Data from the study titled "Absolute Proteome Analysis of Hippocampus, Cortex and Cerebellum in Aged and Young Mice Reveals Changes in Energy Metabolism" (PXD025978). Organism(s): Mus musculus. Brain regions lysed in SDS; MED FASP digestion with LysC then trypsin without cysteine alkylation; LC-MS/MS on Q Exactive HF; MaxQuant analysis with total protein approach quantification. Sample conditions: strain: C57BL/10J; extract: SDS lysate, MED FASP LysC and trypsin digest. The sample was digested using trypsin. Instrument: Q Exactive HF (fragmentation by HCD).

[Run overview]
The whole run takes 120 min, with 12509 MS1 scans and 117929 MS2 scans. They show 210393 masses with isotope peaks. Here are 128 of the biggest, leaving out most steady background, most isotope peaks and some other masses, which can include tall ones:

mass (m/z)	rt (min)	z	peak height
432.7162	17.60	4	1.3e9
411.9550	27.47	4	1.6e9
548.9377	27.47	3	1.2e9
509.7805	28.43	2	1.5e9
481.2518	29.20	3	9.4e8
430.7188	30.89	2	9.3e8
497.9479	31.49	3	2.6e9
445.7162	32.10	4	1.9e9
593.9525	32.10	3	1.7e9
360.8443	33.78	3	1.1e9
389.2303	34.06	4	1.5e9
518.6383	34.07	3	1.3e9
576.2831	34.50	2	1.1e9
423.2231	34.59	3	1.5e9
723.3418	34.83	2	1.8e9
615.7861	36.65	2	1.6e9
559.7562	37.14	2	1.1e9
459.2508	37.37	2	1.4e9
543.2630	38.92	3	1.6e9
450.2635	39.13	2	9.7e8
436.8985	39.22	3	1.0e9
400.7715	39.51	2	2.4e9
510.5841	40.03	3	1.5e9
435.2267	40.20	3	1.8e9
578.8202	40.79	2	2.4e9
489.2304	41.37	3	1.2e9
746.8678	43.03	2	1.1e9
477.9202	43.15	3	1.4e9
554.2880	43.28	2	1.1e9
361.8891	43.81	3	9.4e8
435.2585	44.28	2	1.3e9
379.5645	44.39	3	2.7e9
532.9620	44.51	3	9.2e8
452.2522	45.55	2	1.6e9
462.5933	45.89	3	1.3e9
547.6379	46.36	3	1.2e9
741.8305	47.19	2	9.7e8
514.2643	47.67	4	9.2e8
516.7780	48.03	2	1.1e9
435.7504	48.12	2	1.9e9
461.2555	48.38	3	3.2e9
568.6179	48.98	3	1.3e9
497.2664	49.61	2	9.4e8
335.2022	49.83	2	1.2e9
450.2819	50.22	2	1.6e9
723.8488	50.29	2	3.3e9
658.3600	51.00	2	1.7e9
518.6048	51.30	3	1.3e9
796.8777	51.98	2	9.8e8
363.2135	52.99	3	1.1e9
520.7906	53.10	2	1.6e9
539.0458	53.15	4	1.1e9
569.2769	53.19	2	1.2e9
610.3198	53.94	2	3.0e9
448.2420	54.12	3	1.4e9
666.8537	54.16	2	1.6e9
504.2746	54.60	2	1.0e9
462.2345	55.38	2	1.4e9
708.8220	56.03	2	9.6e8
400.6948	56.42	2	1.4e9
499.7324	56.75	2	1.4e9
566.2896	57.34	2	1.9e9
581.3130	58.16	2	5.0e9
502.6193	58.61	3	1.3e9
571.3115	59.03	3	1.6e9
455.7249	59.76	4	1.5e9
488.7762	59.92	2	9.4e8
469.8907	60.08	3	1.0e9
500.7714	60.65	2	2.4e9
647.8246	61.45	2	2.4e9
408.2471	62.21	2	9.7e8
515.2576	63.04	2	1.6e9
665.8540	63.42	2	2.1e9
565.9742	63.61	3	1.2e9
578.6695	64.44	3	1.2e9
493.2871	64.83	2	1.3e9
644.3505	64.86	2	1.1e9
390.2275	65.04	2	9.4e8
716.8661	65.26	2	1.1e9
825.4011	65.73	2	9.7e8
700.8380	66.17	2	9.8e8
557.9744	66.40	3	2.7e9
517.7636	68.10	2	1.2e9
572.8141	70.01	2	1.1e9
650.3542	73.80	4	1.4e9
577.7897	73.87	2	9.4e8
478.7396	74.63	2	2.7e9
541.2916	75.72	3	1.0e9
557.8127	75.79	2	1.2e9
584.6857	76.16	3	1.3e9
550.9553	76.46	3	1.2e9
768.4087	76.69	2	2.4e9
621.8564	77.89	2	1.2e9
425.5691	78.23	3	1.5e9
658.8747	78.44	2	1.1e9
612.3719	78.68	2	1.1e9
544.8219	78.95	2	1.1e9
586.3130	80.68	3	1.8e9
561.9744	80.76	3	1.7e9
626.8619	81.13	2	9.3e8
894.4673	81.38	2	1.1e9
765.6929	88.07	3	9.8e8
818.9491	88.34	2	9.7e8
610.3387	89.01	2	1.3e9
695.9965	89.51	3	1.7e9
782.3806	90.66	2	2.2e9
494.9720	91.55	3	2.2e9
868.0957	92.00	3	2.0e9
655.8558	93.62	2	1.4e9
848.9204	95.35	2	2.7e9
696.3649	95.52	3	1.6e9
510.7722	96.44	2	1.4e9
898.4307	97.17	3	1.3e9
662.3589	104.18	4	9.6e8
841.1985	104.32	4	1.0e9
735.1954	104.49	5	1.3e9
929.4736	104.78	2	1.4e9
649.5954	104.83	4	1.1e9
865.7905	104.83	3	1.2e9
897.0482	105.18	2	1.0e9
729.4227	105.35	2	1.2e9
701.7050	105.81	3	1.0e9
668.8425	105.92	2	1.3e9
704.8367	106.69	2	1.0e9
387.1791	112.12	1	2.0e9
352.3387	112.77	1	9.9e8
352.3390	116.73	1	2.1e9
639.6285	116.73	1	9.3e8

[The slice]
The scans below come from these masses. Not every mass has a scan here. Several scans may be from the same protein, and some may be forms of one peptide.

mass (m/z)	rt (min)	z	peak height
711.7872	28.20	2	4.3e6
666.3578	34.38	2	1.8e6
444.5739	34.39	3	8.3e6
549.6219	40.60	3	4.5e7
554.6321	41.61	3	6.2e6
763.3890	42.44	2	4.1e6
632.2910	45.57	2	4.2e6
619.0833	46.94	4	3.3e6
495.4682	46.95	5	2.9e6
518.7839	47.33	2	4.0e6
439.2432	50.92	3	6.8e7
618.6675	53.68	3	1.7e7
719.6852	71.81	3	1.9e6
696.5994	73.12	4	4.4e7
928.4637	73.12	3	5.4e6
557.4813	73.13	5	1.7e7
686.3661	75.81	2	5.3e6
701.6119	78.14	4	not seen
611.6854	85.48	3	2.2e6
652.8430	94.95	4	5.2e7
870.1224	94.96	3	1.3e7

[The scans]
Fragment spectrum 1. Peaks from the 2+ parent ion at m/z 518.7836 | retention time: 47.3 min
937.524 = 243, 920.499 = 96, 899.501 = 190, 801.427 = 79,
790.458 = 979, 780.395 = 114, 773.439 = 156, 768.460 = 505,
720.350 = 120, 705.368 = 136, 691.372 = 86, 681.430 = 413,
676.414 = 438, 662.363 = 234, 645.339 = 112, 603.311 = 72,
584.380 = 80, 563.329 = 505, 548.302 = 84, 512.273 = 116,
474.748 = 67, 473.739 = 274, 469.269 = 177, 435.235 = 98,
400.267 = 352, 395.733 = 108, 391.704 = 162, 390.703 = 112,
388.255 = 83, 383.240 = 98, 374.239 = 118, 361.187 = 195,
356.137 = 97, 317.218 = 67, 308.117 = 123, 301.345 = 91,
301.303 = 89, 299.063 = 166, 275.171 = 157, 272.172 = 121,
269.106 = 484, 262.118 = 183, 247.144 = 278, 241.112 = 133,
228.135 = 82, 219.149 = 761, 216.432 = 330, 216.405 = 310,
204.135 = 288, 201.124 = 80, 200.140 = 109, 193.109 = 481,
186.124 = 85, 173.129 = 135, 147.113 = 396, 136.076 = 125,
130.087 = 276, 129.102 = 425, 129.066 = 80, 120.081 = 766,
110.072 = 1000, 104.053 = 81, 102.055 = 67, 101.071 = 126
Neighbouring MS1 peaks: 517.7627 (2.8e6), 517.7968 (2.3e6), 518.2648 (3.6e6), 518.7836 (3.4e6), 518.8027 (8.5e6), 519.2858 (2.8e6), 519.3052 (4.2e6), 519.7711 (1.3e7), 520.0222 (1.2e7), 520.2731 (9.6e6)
Suggested sequence: HMSPPLGLGK, near certain
Annotated peaks: imm. M = 104.053; imm. H = 110.072; y1-H2O = 129.102; y1-NH3 = 130.087; y1 = 147.113; y2-H2O = 186.124; y2 = 204.135; int GLG = 228.135; a2 = 241.112; b2 = 269.106; y3 = 317.218; b3 = 356.137; y4 = 374.239; y6 = 584.380; y7 = 681.430; b7 = 720.350; y8 = 768.460; y9 = 899.501
Likely interfering peptide: VFNLYPRK (2+, m/z 518.80): b2 = 247.144; b3 = 361.187; y3 = 400.267; y4 = 563.329; y5 = 676.414; y6 = 790.458; y7 = 937.524

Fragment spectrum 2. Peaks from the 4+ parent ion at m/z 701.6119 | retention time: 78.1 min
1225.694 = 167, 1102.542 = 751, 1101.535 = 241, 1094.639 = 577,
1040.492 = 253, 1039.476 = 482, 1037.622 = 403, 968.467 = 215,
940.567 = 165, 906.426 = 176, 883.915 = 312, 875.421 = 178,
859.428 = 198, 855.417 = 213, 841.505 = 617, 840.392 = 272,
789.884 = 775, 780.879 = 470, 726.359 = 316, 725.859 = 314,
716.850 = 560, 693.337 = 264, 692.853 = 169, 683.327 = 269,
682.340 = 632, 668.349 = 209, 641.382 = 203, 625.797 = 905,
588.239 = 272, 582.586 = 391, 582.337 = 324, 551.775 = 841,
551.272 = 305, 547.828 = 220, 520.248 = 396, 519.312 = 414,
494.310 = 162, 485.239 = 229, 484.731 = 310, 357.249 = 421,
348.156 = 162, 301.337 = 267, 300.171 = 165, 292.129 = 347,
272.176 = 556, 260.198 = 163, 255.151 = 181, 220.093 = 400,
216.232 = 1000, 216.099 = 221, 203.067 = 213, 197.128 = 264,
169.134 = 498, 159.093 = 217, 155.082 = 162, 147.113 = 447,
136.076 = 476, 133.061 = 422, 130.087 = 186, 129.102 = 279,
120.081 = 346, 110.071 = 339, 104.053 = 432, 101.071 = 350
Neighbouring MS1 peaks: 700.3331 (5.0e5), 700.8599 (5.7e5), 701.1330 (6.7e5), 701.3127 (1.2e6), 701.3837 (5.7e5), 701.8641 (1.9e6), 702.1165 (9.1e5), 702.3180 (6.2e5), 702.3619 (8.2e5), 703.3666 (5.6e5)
Suggested sequence: TTRDQTHQAPGGLSQMGPVSLFHPLK, near certain
Annotated peaks: imm. Q = 101.071; imm. M = 104.053; imm. H = 110.071; imm. F = 120.081; y1-H2O = 129.102; y1-NH3 = 130.087; y1 = 147.113; int PG = 155.082; int PV-CO = 169.134; int PV = 197.128; int SQ = 216.099; y2 = 260.198; y3 = 357.249; b8^2 = 484.731; y4 = 494.310; y9^2 = 519.312; b9^2 = 520.248; y10^2 = 547.828; b12^2 = 625.797; y5 = 641.382; b13^2 = 682.340; b14-H2O^2 = 716.850; b14^2 = 725.859; b14^2 13C = 726.359; b15-H2O^2 = 780.879; b15^2 = 789.884; b7 = 840.392; y7 = 841.505; b16^2 = 855.417; b17^2 = 883.915; y8 = 940.567; b8 = 968.467; y9 = 1037.622; b9 = 1039.476; y10 = 1094.639; y11 = 1225.694

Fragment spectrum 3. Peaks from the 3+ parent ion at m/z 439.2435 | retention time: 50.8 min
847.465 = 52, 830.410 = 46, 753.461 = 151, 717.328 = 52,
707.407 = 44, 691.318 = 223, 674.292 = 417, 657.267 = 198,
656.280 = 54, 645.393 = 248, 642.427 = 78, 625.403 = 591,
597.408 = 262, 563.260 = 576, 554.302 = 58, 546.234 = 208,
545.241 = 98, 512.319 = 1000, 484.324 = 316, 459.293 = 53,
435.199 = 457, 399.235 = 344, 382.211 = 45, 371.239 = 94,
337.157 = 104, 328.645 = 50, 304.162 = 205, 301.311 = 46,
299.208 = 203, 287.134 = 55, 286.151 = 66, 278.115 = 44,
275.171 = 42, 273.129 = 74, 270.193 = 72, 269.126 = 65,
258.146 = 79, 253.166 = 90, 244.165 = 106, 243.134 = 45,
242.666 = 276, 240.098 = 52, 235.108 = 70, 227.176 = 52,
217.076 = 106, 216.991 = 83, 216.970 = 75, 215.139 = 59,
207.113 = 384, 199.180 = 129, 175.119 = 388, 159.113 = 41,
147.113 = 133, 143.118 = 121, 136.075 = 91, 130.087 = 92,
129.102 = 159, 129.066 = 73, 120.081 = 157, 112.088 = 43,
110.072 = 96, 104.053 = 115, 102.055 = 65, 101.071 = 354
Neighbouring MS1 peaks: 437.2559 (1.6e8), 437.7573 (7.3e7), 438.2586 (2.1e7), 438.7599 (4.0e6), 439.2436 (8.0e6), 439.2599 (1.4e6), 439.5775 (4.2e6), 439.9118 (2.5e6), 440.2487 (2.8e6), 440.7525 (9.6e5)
Suggested sequence: IRELLQQMER, near certain
Annotated peaks: imm. Q = 101.071; imm. E = 102.055; imm. M = 104.053; imm. R-NH3 = 112.088; y1 = 175.119; int LL-CO = 199.180; int EL-CO = 215.139; int LL = 227.176; int EL = 243.134; b2-NH3 = 253.166; b2 = 270.193; y4-H2O^2 = 273.129; y2-H2O = 286.151; y2-NH3 = 287.134; y2 = 304.162; y5-H2O^2 = 337.157; a3 = 371.239; b3-NH3 = 382.211; b3 = 399.235; y3 = 435.199; a4 = 484.324; b4 = 512.319; y4-NH3 = 546.234; y4 = 563.260; a5 = 597.408; b5 = 625.403; y5-NH3 = 674.292; y5 = 691.318; b6 = 753.461

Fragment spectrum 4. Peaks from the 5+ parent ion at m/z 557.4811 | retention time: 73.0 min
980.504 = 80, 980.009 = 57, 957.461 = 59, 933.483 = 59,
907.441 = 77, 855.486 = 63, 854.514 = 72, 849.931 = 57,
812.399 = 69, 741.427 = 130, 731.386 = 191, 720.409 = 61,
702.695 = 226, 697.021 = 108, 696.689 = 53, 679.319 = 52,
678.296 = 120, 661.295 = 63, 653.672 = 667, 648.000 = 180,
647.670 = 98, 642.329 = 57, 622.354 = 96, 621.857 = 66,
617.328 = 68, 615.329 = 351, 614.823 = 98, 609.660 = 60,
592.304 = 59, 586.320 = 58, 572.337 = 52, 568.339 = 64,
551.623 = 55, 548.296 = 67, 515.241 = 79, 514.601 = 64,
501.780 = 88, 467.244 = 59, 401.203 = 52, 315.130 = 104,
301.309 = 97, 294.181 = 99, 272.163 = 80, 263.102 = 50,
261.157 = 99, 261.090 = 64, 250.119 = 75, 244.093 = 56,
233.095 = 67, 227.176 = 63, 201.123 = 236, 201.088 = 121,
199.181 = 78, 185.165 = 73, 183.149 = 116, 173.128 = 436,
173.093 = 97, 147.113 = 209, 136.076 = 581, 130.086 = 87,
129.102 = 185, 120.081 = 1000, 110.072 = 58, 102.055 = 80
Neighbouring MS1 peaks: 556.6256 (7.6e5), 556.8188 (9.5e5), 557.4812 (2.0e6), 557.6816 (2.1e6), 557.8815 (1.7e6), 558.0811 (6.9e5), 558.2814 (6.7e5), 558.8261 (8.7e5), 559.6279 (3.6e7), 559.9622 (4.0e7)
Suggested sequence: SLAENYFDSTGRLTPEFSHRLTNK, near certain
Annotated peaks: imm. E = 102.055; imm. H = 110.072; imm. F = 120.081; y1-H2O = 129.102; y1-NH3 = 130.086; imm. Y = 136.076; y1 = 147.113; y3-NH3^2 = 173.093; a2 = 173.128; int AE = 201.088; b2 = 201.123; int EN = 244.093; y2 = 261.157; int FD = 263.102; b3 = 272.163; int AEN = 315.130; b4 = 401.203; y8^2 = 501.780; b5 = 515.241; y15^3 = 586.320; y10^2 = 614.823; y16^3 = 615.329; y17^3 = 653.672; y18^3 = 702.695; y7 = 855.486; y17^2 = 980.009; y17^2 13C = 980.504

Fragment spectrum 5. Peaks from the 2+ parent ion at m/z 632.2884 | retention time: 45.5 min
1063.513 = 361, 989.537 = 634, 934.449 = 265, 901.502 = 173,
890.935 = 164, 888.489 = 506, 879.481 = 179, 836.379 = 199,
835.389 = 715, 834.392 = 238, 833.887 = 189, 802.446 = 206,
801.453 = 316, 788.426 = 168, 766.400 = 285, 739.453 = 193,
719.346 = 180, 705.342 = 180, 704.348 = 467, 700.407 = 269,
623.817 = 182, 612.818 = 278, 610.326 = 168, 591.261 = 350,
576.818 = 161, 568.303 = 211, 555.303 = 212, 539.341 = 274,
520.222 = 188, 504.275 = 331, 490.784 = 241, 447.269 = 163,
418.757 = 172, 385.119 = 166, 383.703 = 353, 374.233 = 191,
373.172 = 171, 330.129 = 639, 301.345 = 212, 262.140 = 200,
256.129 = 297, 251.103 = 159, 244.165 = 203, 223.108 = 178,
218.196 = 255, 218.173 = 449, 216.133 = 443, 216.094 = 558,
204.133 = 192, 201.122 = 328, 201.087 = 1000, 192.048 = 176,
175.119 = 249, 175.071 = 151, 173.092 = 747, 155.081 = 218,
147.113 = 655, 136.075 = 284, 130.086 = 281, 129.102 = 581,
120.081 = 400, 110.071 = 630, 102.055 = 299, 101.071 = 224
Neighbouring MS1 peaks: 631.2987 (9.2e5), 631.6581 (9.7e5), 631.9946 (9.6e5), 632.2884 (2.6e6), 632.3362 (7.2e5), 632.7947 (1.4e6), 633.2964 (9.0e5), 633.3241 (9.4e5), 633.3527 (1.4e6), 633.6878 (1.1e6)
Suggested sequence: AEEVMLAEEDK, very likely
Annotated peaks: imm. E = 102.055; y1-H2O = 129.102; y1-NH3 = 130.086; y1 = 147.113; a2 = 173.092; b2 = 201.087; y2 = 262.140; b3 = 330.129; y3-H2O = 373.172; y4 = 520.222; y5 = 591.261; y6 = 704.348; y7 = 835.389; y8 = 934.449; y9 = 1063.513

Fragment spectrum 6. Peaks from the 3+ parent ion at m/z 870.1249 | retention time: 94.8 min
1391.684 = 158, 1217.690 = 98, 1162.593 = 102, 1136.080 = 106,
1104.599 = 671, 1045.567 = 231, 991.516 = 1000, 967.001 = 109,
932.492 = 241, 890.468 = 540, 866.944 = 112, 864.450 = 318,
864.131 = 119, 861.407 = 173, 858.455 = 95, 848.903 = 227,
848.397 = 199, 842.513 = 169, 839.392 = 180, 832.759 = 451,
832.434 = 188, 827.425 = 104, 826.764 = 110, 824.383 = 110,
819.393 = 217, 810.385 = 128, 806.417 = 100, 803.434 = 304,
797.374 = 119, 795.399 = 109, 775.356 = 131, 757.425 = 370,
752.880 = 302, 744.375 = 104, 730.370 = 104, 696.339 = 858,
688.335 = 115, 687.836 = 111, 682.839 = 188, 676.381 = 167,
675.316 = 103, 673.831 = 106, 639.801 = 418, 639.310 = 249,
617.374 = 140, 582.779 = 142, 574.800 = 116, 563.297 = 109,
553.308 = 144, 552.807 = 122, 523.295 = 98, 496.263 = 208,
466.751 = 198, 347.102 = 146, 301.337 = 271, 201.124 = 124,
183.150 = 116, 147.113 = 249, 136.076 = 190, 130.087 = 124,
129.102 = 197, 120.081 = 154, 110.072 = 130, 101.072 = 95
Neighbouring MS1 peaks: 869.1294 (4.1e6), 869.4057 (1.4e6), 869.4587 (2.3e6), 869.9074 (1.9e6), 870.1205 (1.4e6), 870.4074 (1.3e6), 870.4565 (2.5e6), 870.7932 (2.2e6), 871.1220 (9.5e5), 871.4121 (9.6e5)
Suggested sequence: IPQSHIQQICENILTSGENLSRK, near certain
Annotated peaks: imm. Q = 101.072; imm. H = 110.072; y1-H2O = 129.102; y1-NH3 = 130.087; y1 = 147.113; a2 = 183.150; int LS = 201.124; int CEN = 347.102; b8^2 = 466.751; y9^2 = 496.263; b9^2 = 523.295; y10^2 = 552.807; y10^2 13C = 553.308; b5 = 563.297; b10^2 = 574.800; y5 = 617.374; b11^2 = 639.310; b6 = 676.381; b12-NH3^2 = 687.836; b12-NH3^2 13C = 688.335; b12^2 = 696.339; b13-NH3^2 = 744.375; b13^2 = 752.880; y7 = 803.434; precursor-H2O^3 = 864.131; precursor-NH3^3 = 864.450; y8 = 890.468; b8 = 932.492; y17^2 = 967.001; y9 = 991.516; b9 = 1045.567; y10 = 1104.599; y11 = 1217.690; b12 = 1391.684

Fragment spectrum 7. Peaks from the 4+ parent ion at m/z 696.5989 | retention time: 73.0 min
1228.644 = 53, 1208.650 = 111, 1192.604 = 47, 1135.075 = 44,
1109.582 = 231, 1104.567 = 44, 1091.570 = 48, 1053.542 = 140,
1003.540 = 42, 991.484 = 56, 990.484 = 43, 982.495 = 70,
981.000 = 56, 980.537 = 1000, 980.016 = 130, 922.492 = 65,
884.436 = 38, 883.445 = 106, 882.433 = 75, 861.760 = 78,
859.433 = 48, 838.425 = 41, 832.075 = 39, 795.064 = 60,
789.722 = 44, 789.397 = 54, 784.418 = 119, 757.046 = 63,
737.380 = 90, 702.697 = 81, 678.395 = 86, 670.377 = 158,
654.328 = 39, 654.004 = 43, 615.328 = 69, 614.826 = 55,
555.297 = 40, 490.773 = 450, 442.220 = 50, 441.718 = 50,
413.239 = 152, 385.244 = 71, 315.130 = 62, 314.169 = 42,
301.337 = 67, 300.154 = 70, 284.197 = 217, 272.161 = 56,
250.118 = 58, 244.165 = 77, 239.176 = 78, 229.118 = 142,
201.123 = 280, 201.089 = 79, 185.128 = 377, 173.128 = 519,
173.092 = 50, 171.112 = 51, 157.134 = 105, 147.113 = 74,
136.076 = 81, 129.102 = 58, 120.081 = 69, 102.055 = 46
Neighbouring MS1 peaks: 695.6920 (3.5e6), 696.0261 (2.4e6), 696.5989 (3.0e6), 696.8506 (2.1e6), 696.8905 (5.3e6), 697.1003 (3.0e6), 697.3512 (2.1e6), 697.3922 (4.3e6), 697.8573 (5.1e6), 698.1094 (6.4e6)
The same neutral mass as scan 4, at another charge and at about the same time. Recurring here: that scan's b2, b3, y1, y10^2, y16^3, y17^2 and y18^3.
Suggested sequence: SLAENYFDSTGRLTPEFSHRLTNK, very likely
Annotated peaks: imm. E = 102.055; imm. F = 120.081; y1-H2O = 129.102; imm. Y = 136.076; y1 = 147.113; y3-NH3^2 = 173.092; a2 = 173.128; b2 = 201.123; a3 = 244.165; b3 = 272.161; int LAE = 314.169; int AEN = 315.130; y10^2 = 614.826; y16^3 = 615.328; y18^3 = 702.697; y19^3 = 757.046; y20^3 = 795.064; y22^3 = 861.760; y16^2 = 922.492; y17^2 = 980.016; y18^2 = 1053.542; y19^2 = 1135.075; y10 = 1228.644
Likely interfering peptide: IAVEPVNPSELPK (2+, m/z 696.89): b2 = 185.128; b3 = 284.197; b4 = 413.239; y6 = 670.377; y7 = 784.418; y9 = 980.537; y10 = 1109.582; y11 = 1208.650

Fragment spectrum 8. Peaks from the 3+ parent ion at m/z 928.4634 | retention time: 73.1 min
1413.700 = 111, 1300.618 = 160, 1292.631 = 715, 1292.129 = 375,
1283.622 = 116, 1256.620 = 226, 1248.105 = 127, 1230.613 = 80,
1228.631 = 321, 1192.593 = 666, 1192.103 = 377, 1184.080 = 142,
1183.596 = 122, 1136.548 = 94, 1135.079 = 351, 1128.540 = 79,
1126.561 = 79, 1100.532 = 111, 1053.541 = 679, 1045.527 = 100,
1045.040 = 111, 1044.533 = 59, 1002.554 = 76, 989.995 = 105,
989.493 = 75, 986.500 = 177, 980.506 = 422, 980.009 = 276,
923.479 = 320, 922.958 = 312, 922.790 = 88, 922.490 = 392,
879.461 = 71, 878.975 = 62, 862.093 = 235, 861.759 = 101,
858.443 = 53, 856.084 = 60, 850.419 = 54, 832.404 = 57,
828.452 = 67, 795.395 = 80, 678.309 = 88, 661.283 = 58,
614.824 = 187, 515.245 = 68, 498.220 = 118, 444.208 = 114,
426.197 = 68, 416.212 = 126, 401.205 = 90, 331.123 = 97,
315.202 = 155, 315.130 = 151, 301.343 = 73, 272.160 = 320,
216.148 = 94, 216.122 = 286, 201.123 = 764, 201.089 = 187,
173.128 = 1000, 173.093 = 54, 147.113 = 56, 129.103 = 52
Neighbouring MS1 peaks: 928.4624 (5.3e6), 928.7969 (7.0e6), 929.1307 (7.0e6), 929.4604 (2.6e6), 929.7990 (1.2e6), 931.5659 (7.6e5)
The same neutral mass as scan 4, in a different charge state and at about the same time. The peaks in common include that scan's b2, b3, b4, b5, y1, y10^2 and y17^2.
Suggested sequence: SLAENYFDSTGRLTPEFSHRLTNK, near certain
Annotated peaks: y1-H2O = 129.103; y1 = 147.113; y3-NH3^2 = 173.093; a2 = 173.128; int AE = 201.089; b2 = 201.123; b3 = 272.160; int AEN = 315.130; b4 = 401.205; b5-NH3 = 498.220; b5 = 515.245; y10^2 = 614.824; b6-NH3 = 661.283; b6 = 678.309; y14^2 = 828.452; y22^3 = 861.759; y22^3 13C = 862.093; y15^2 = 878.975; y16^2 = 922.490; precursor-NH3^3 = 922.790; y17^2 = 980.009; y17^2 13C = 980.506; y8 = 1002.554; y18-H2O^2 = 1044.533; y18-NH3^2 = 1045.040; y18^2 = 1053.541; y19-NH3^2 = 1126.561; y19^2 = 1135.079; y20^2 = 1192.103; y10 = 1228.631; y21-NH3^2 = 1248.105; y21^2 = 1256.620; y22-NH3^2 = 1283.622; y22^2 = 1292.129; y22^2 13C = 1292.631

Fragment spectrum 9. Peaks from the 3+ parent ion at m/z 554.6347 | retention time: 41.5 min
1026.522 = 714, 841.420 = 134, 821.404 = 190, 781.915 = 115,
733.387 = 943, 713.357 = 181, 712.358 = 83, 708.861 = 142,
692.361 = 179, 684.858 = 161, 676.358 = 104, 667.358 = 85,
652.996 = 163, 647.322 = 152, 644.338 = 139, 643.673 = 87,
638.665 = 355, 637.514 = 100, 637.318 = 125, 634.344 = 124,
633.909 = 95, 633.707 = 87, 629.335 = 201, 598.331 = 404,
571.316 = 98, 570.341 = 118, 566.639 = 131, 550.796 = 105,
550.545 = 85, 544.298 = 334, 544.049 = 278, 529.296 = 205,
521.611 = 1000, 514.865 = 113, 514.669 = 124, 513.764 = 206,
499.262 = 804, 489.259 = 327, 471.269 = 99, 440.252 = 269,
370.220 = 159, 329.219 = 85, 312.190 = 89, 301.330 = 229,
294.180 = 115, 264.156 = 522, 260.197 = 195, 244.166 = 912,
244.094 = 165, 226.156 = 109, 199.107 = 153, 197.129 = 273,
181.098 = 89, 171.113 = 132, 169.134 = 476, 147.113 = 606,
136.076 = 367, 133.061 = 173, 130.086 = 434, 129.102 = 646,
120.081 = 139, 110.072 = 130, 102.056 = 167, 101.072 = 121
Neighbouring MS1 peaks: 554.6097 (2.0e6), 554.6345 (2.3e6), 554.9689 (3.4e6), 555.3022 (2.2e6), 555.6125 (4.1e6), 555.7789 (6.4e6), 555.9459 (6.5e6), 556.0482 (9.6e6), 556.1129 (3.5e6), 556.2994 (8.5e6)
Suggested sequence: VPPTLQPPEREAAEK, very likely
Annotated peaks: imm. Q = 101.072; imm. E = 102.056; y1-H2O = 129.102; y1-NH3 = 130.086; y1 = 147.113; a2 = 169.134; b2 = 197.129; b3 = 294.180; int PTL = 312.190; int PTLQ = 440.252; y13^3 = 489.259; y9^2 = 513.764; y14^3 = 521.611; y12^2 = 684.858; y13^2 = 733.387; y14^2 = 781.915; y9 = 1026.522

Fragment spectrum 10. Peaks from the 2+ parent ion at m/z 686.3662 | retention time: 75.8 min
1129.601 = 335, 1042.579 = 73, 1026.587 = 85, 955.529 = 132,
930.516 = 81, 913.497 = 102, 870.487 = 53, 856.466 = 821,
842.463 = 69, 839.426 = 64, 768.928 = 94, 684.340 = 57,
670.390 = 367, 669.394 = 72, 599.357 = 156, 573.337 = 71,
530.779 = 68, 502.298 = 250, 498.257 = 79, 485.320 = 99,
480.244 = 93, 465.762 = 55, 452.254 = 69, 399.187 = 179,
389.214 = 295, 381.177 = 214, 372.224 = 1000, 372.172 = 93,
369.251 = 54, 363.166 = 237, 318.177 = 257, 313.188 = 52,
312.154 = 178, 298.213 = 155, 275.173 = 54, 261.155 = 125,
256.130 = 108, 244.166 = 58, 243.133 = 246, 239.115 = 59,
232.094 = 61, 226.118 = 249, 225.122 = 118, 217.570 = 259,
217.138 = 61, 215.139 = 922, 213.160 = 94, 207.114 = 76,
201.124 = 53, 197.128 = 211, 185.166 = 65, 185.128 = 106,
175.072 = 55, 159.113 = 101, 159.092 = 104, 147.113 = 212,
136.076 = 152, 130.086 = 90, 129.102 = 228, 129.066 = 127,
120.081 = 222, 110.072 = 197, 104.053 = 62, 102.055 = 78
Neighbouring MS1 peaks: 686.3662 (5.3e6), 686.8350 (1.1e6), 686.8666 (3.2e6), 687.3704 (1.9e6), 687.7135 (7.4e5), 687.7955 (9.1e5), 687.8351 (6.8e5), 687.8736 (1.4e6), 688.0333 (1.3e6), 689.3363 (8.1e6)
Suggested sequence: EISSVWANLPQK, near certain
Annotated peaks: a1 = 102.055; y1-H2O = 129.102; y1-NH3 = 130.086; y1 = 147.113; imm. W = 159.092; int SS = 175.072; int IS = 201.124; a2 = 215.139; b2-H2O = 225.122; int PQ = 226.118; b2 = 243.133; y2 = 275.173; b3-H2O = 312.154; y3 = 372.224; b4-H2O = 399.187; b5-H2O = 498.257; y5 = 599.357; y6 = 670.390; b6-H2O = 684.340; y7-NH3 = 839.426; y7 = 856.466; y8 = 955.529; y9 = 1042.579; y10 = 1129.601

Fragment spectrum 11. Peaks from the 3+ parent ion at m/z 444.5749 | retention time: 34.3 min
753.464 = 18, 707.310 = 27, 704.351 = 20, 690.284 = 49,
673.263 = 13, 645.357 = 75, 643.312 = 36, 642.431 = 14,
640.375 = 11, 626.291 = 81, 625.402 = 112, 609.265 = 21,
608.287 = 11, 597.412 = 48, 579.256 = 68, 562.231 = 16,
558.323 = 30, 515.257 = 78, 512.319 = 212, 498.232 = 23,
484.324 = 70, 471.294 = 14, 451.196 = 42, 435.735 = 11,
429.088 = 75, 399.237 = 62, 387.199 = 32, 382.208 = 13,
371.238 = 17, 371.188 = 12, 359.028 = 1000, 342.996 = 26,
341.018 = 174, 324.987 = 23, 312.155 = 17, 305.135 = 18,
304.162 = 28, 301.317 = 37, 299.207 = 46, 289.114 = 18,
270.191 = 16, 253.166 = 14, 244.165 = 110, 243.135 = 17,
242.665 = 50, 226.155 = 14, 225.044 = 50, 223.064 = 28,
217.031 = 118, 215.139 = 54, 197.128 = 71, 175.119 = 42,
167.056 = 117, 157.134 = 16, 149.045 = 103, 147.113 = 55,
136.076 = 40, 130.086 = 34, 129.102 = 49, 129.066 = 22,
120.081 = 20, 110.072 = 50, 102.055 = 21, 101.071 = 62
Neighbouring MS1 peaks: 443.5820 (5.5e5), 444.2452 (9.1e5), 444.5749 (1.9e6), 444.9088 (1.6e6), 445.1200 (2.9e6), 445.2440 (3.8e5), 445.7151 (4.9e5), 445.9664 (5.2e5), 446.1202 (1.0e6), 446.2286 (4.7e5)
Relative to scan 3, the neutral mass is about 15.99 Da heavier. Recurring here: that scan's b2, b3, b4, b5, b6, y1 and y2. Moved by the same mass: scan 3's y3 to 451.196, y4 to 579.256, y5 to 707.310.
Suggested sequence: IRELLQQM(ox)ER, near certain
Annotated peaks: imm. Q = 101.071; imm. E = 102.055; y1 = 175.119; b2-NH3 = 253.166; b2 = 270.191; y2 = 304.162; a3 = 371.238; b3-NH3 = 382.208; y3-CH4SO = 387.199; b3 = 399.237; y3 = 451.196; a4 = 484.324; b4 = 512.319; y4-CH4SO = 515.257; y4-NH3 = 562.231; y4 = 579.256; a5 = 597.412; b5 = 625.402; y5-CH4SO = 643.312; y5-NH3 = 690.284; y5 = 707.310; b6 = 753.464

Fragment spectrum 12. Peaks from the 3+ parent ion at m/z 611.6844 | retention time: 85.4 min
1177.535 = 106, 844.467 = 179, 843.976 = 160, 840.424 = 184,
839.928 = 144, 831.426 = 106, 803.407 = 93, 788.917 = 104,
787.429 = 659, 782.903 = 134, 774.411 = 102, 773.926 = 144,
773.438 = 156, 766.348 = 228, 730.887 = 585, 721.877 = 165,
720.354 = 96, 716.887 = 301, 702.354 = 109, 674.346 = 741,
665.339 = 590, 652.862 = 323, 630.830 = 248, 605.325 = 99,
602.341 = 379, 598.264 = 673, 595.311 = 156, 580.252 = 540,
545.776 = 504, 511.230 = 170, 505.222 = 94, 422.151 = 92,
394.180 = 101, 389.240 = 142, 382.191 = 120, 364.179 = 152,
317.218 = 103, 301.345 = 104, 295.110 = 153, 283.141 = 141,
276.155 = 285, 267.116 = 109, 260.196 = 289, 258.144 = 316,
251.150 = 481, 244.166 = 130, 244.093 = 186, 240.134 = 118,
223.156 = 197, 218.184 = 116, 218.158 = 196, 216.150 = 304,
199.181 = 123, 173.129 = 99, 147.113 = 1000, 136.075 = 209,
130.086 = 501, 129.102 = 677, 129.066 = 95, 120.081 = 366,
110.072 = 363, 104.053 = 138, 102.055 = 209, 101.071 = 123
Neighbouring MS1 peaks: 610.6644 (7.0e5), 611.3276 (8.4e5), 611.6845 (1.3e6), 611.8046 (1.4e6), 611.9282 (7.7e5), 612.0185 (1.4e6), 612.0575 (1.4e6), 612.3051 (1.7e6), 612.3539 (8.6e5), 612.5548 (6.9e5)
Suggested sequence: RRYMLASPDVASILLK, very likely
Annotated peaks: imm. M = 104.053; y1-H2O = 129.102; y1-NH3 = 130.086; imm. Y = 136.075; y1 = 147.113; int VAS-H2O = 240.134; int VAS = 258.144; y2 = 260.196; b9^2 = 545.776; b10^2 = 595.311; b11^2 = 630.830; b12-H2O^2 = 665.339; b12^2 = 674.346; b13-H2O^2 = 721.877; b13^2 = 730.887; b6-NH3 = 774.411; b14^2 = 787.429; b15^2 = 843.976
Likely interfering peptide: HLMESPANEMTPTRFAEIIEK (4+, m/z 611.80): b2 = 251.150; y2 = 276.155; b3 = 382.191; y3 = 389.240; b4 = 511.230; b5 = 598.264

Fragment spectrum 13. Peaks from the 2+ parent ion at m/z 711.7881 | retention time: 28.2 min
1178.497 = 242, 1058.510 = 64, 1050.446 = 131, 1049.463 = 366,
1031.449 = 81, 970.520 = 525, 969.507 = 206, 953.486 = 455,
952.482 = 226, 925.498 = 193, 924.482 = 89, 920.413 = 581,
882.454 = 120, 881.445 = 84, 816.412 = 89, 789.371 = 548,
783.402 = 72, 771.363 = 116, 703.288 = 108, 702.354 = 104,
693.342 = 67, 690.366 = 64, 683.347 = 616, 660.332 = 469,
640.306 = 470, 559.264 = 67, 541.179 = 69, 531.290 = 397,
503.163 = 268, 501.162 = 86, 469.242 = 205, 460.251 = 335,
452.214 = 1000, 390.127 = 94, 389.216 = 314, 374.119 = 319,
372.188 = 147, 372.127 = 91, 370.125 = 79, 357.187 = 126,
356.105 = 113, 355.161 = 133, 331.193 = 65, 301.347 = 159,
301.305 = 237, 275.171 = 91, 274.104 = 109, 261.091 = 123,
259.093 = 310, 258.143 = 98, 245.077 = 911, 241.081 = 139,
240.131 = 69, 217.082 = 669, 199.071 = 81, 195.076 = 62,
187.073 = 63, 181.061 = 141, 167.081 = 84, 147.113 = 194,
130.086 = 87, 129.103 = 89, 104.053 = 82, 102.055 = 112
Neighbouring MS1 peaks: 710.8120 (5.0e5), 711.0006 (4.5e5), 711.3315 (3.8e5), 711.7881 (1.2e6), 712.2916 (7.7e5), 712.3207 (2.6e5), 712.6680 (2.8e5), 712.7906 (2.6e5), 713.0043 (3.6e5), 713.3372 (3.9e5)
Suggested sequence: DEEEMEEAANQK, near certain
Annotated peaks: imm. E = 102.055; imm. M = 104.053; y1-H2O = 129.103; y1-NH3 = 130.086; y1 = 147.113; a2 = 217.082; int EE-H2O = 241.081; b2 = 245.077; y2-NH3 = 258.143; int EE = 259.093; int EM = 261.091; y2 = 275.171; b3-H2O = 356.105; y3-NH3 = 372.188; b3 = 374.119; y3 = 389.216; y4 = 460.251; b4 = 503.163; y5 = 531.290; y6 = 660.332; y7-H2O = 771.363; y7 = 789.371; y8 = 920.413; y9-H2O = 1031.449; y9 = 1049.463; y10 = 1178.497

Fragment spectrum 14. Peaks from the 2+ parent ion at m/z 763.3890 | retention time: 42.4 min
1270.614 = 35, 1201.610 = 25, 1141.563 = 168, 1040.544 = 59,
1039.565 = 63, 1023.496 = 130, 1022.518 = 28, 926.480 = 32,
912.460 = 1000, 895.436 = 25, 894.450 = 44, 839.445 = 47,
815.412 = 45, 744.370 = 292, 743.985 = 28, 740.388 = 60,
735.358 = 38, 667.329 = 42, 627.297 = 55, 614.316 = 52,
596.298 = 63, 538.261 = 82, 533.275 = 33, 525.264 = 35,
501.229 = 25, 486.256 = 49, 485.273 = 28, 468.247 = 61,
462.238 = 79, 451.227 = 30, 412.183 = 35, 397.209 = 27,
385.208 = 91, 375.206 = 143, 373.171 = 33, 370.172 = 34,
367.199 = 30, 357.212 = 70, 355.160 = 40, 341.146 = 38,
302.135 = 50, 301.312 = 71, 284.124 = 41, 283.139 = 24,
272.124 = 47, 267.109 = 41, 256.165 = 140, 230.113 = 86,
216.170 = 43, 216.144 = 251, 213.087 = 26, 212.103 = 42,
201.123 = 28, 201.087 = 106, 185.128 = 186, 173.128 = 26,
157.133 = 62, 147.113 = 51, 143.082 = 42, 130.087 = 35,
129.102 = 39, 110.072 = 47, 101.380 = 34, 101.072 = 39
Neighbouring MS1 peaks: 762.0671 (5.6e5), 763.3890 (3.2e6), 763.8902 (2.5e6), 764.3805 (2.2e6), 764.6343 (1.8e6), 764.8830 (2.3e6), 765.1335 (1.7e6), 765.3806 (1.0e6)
Suggested sequence: LAAETQPAPNASPMK, near certain
Annotated peaks: imm. Q = 101.072; y1-H2O = 129.102; y1-NH3 = 130.087; int AA = 143.082; y1 = 147.113; a2 = 157.133; b2 = 185.128; int AE = 201.087; int PN = 212.103; int TQ = 230.113; b3 = 256.165; int AAE = 272.124; int APN = 283.139; int AET-H2O = 284.124; int AET = 302.135; a4 = 357.212; b4-H2O = 367.199; int PNAS = 370.172; int AAET = 373.171; y3 = 375.206; b4 = 385.208; int PAPNA = 451.227; y4 = 462.238; b5-H2O = 468.247; b5 = 486.256; y5 = 533.275; int PAPNAS = 538.261; b6-H2O = 596.298; b6 = 614.316; y12-NH3^2 = 627.297; y7 = 744.370; y8 = 815.412; y9-H2O = 894.450; y9-NH3 = 895.436; y9 = 912.460; y10-H2O = 1022.518; y10-NH3 = 1023.496; y11 = 1141.563; y12 = 1270.614

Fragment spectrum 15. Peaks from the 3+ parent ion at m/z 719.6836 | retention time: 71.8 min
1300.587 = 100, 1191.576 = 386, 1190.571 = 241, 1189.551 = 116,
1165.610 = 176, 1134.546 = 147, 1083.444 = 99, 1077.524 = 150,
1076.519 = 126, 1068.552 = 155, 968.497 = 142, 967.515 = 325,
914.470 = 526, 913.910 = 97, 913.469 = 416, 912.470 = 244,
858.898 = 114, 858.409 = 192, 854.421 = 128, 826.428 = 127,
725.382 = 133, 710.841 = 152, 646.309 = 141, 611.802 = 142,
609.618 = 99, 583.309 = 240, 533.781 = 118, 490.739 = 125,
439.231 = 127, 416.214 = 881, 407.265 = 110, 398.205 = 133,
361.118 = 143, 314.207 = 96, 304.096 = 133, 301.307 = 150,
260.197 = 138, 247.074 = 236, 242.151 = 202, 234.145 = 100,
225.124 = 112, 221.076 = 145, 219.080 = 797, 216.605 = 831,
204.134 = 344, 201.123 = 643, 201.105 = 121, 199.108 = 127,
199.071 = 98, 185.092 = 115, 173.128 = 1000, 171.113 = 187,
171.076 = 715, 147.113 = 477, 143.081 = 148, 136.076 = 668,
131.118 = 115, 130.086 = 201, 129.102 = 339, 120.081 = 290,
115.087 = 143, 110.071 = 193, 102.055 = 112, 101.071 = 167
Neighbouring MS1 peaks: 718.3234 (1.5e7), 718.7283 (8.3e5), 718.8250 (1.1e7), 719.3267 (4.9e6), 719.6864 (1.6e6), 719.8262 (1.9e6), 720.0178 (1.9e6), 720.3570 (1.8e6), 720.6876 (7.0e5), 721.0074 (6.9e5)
Suggested sequence: SILQCSENSEVISHTIPN(deam)GK, very likely
Annotated peaks: imm. Q = 101.071; imm. E = 102.055; imm. H = 110.071; y1-H2O = 129.102; y1-NH3 = 130.086; y1 = 147.113; a2 = 173.128; b2 = 201.123; y2 = 204.134; b3 = 314.207; y4-H2O = 398.205; y4 = 416.214; int ISHT = 439.231; y17-NH3^2 = 913.910; y9 = 967.515

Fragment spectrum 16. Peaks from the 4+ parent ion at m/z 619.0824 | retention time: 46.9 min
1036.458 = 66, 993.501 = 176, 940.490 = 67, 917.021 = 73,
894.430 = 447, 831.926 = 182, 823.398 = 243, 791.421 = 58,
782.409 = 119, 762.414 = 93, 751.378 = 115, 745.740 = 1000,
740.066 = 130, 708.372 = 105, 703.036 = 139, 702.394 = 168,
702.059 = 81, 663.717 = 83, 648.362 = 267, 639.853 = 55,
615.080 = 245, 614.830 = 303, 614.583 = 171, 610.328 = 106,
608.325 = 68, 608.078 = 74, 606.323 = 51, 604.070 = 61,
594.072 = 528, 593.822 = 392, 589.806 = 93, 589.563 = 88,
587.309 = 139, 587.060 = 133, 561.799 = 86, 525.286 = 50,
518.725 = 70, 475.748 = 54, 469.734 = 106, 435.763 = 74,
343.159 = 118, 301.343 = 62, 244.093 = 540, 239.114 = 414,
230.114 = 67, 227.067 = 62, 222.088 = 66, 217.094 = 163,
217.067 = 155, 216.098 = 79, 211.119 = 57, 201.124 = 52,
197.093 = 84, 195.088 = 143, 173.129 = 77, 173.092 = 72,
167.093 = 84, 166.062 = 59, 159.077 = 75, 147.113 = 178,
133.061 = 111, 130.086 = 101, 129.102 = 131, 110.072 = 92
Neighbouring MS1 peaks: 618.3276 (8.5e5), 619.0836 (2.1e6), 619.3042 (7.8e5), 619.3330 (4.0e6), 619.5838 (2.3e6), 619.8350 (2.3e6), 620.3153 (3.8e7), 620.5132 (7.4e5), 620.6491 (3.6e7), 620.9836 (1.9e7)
Suggested sequence: THMDRPLVVEPGRDGLRGPVGSK, very likely
Annotated peaks: imm. H = 110.072; y1-H2O = 129.102; y1-NH3 = 130.086; y1 = 147.113; a2 = 211.119; b2 = 239.114; y9^2 = 435.763; b8^2 = 475.748; b9^2 = 525.286; b10^2 = 589.806; y22^4 = 593.822; y22^4 13C = 594.072; precursor-H2O^4 = 614.583; precursor-NH3^4 = 614.830; precursor-NH3^4 13C = 615.080; y13-NH3^2 = 639.853; y13^2 = 648.362; y19^3 = 663.717; y20^3 = 702.059; y20^3 13C = 702.394; y21^3 = 745.740; y15^2 = 762.414; y22^3 = 791.421; y18^2 = 917.021

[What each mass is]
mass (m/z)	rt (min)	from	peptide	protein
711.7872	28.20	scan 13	DEEEMEEAANQK	Cacna1b
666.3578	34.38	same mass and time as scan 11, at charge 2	IRELLQQM(ox)ER	Lancl1
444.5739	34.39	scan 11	IRELLQQM(ox)ER	Lancl1
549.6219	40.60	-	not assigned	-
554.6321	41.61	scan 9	VPPTLQPPEREAAEK	Cacna1b
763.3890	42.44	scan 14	LAAETQPAPNASPMK	Cacna1b
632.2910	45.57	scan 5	AEEVMLAEEDK	Cacna1b
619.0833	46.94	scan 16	THMDRPLVVEPGRDGLRGPVGSK	Cacna1b
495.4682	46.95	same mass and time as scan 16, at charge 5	THMDRPLVVEPGRDGLRGPVGSK	Cacna1b
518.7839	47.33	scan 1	HMSPPLGLGK	Cacna1b
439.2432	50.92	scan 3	IRELLQQMER	Lancl1
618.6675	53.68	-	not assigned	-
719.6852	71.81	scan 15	SILQCSENSEVISHTIPN(deam)GK	Slc5a3
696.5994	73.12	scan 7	SLAENYFDSTGRLTPEFSHRLTNK	Lancl1
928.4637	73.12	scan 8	SLAENYFDSTGRLTPEFSHRLTNK	Lancl1
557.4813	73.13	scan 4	SLAENYFDSTGRLTPEFSHRLTNK	Lancl1
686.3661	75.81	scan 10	EISSVWANLPQK	Cacna1b
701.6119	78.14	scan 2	TTRDQTHQAPGGLSQMGPVSLFHPLK	Cacna1b
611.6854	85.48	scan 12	RRYMLASPDVASILLK	Slc5a3
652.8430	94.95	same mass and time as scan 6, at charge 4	IPQSHIQQICENILTSGENLSRK	Lancl1
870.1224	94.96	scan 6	IPQSHIQQICENILTSGENLSRK	Lancl1

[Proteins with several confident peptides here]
- Scans 1, 2, 5, 9, 10, 13, 14 and 16: 8 peptides of Voltage-dependent N-type calcium channel subunit alpha-1B (Cacna1b, O55017). These scans cover residues 395-405, 721-732, 811-833, 981-995, 1746-1755, 1815-1826, 1860-1885 and 1996-2010 of its 2327 residues.
- Scans 3, 4, 6, 7, 8 and 11: 3 peptides of Glutathione S-transferase LANCL1 (Lancl1, O89112). These scans cover residues 16-49 and 174-196 of its 399 residues.
- Scans 12 and 15: 2 peptides of Sodium/myo-inositol cotransporter (Slc5a3, Q9JKZ2). These scans cover residues 215-230 and 571-590 of its 718 residues.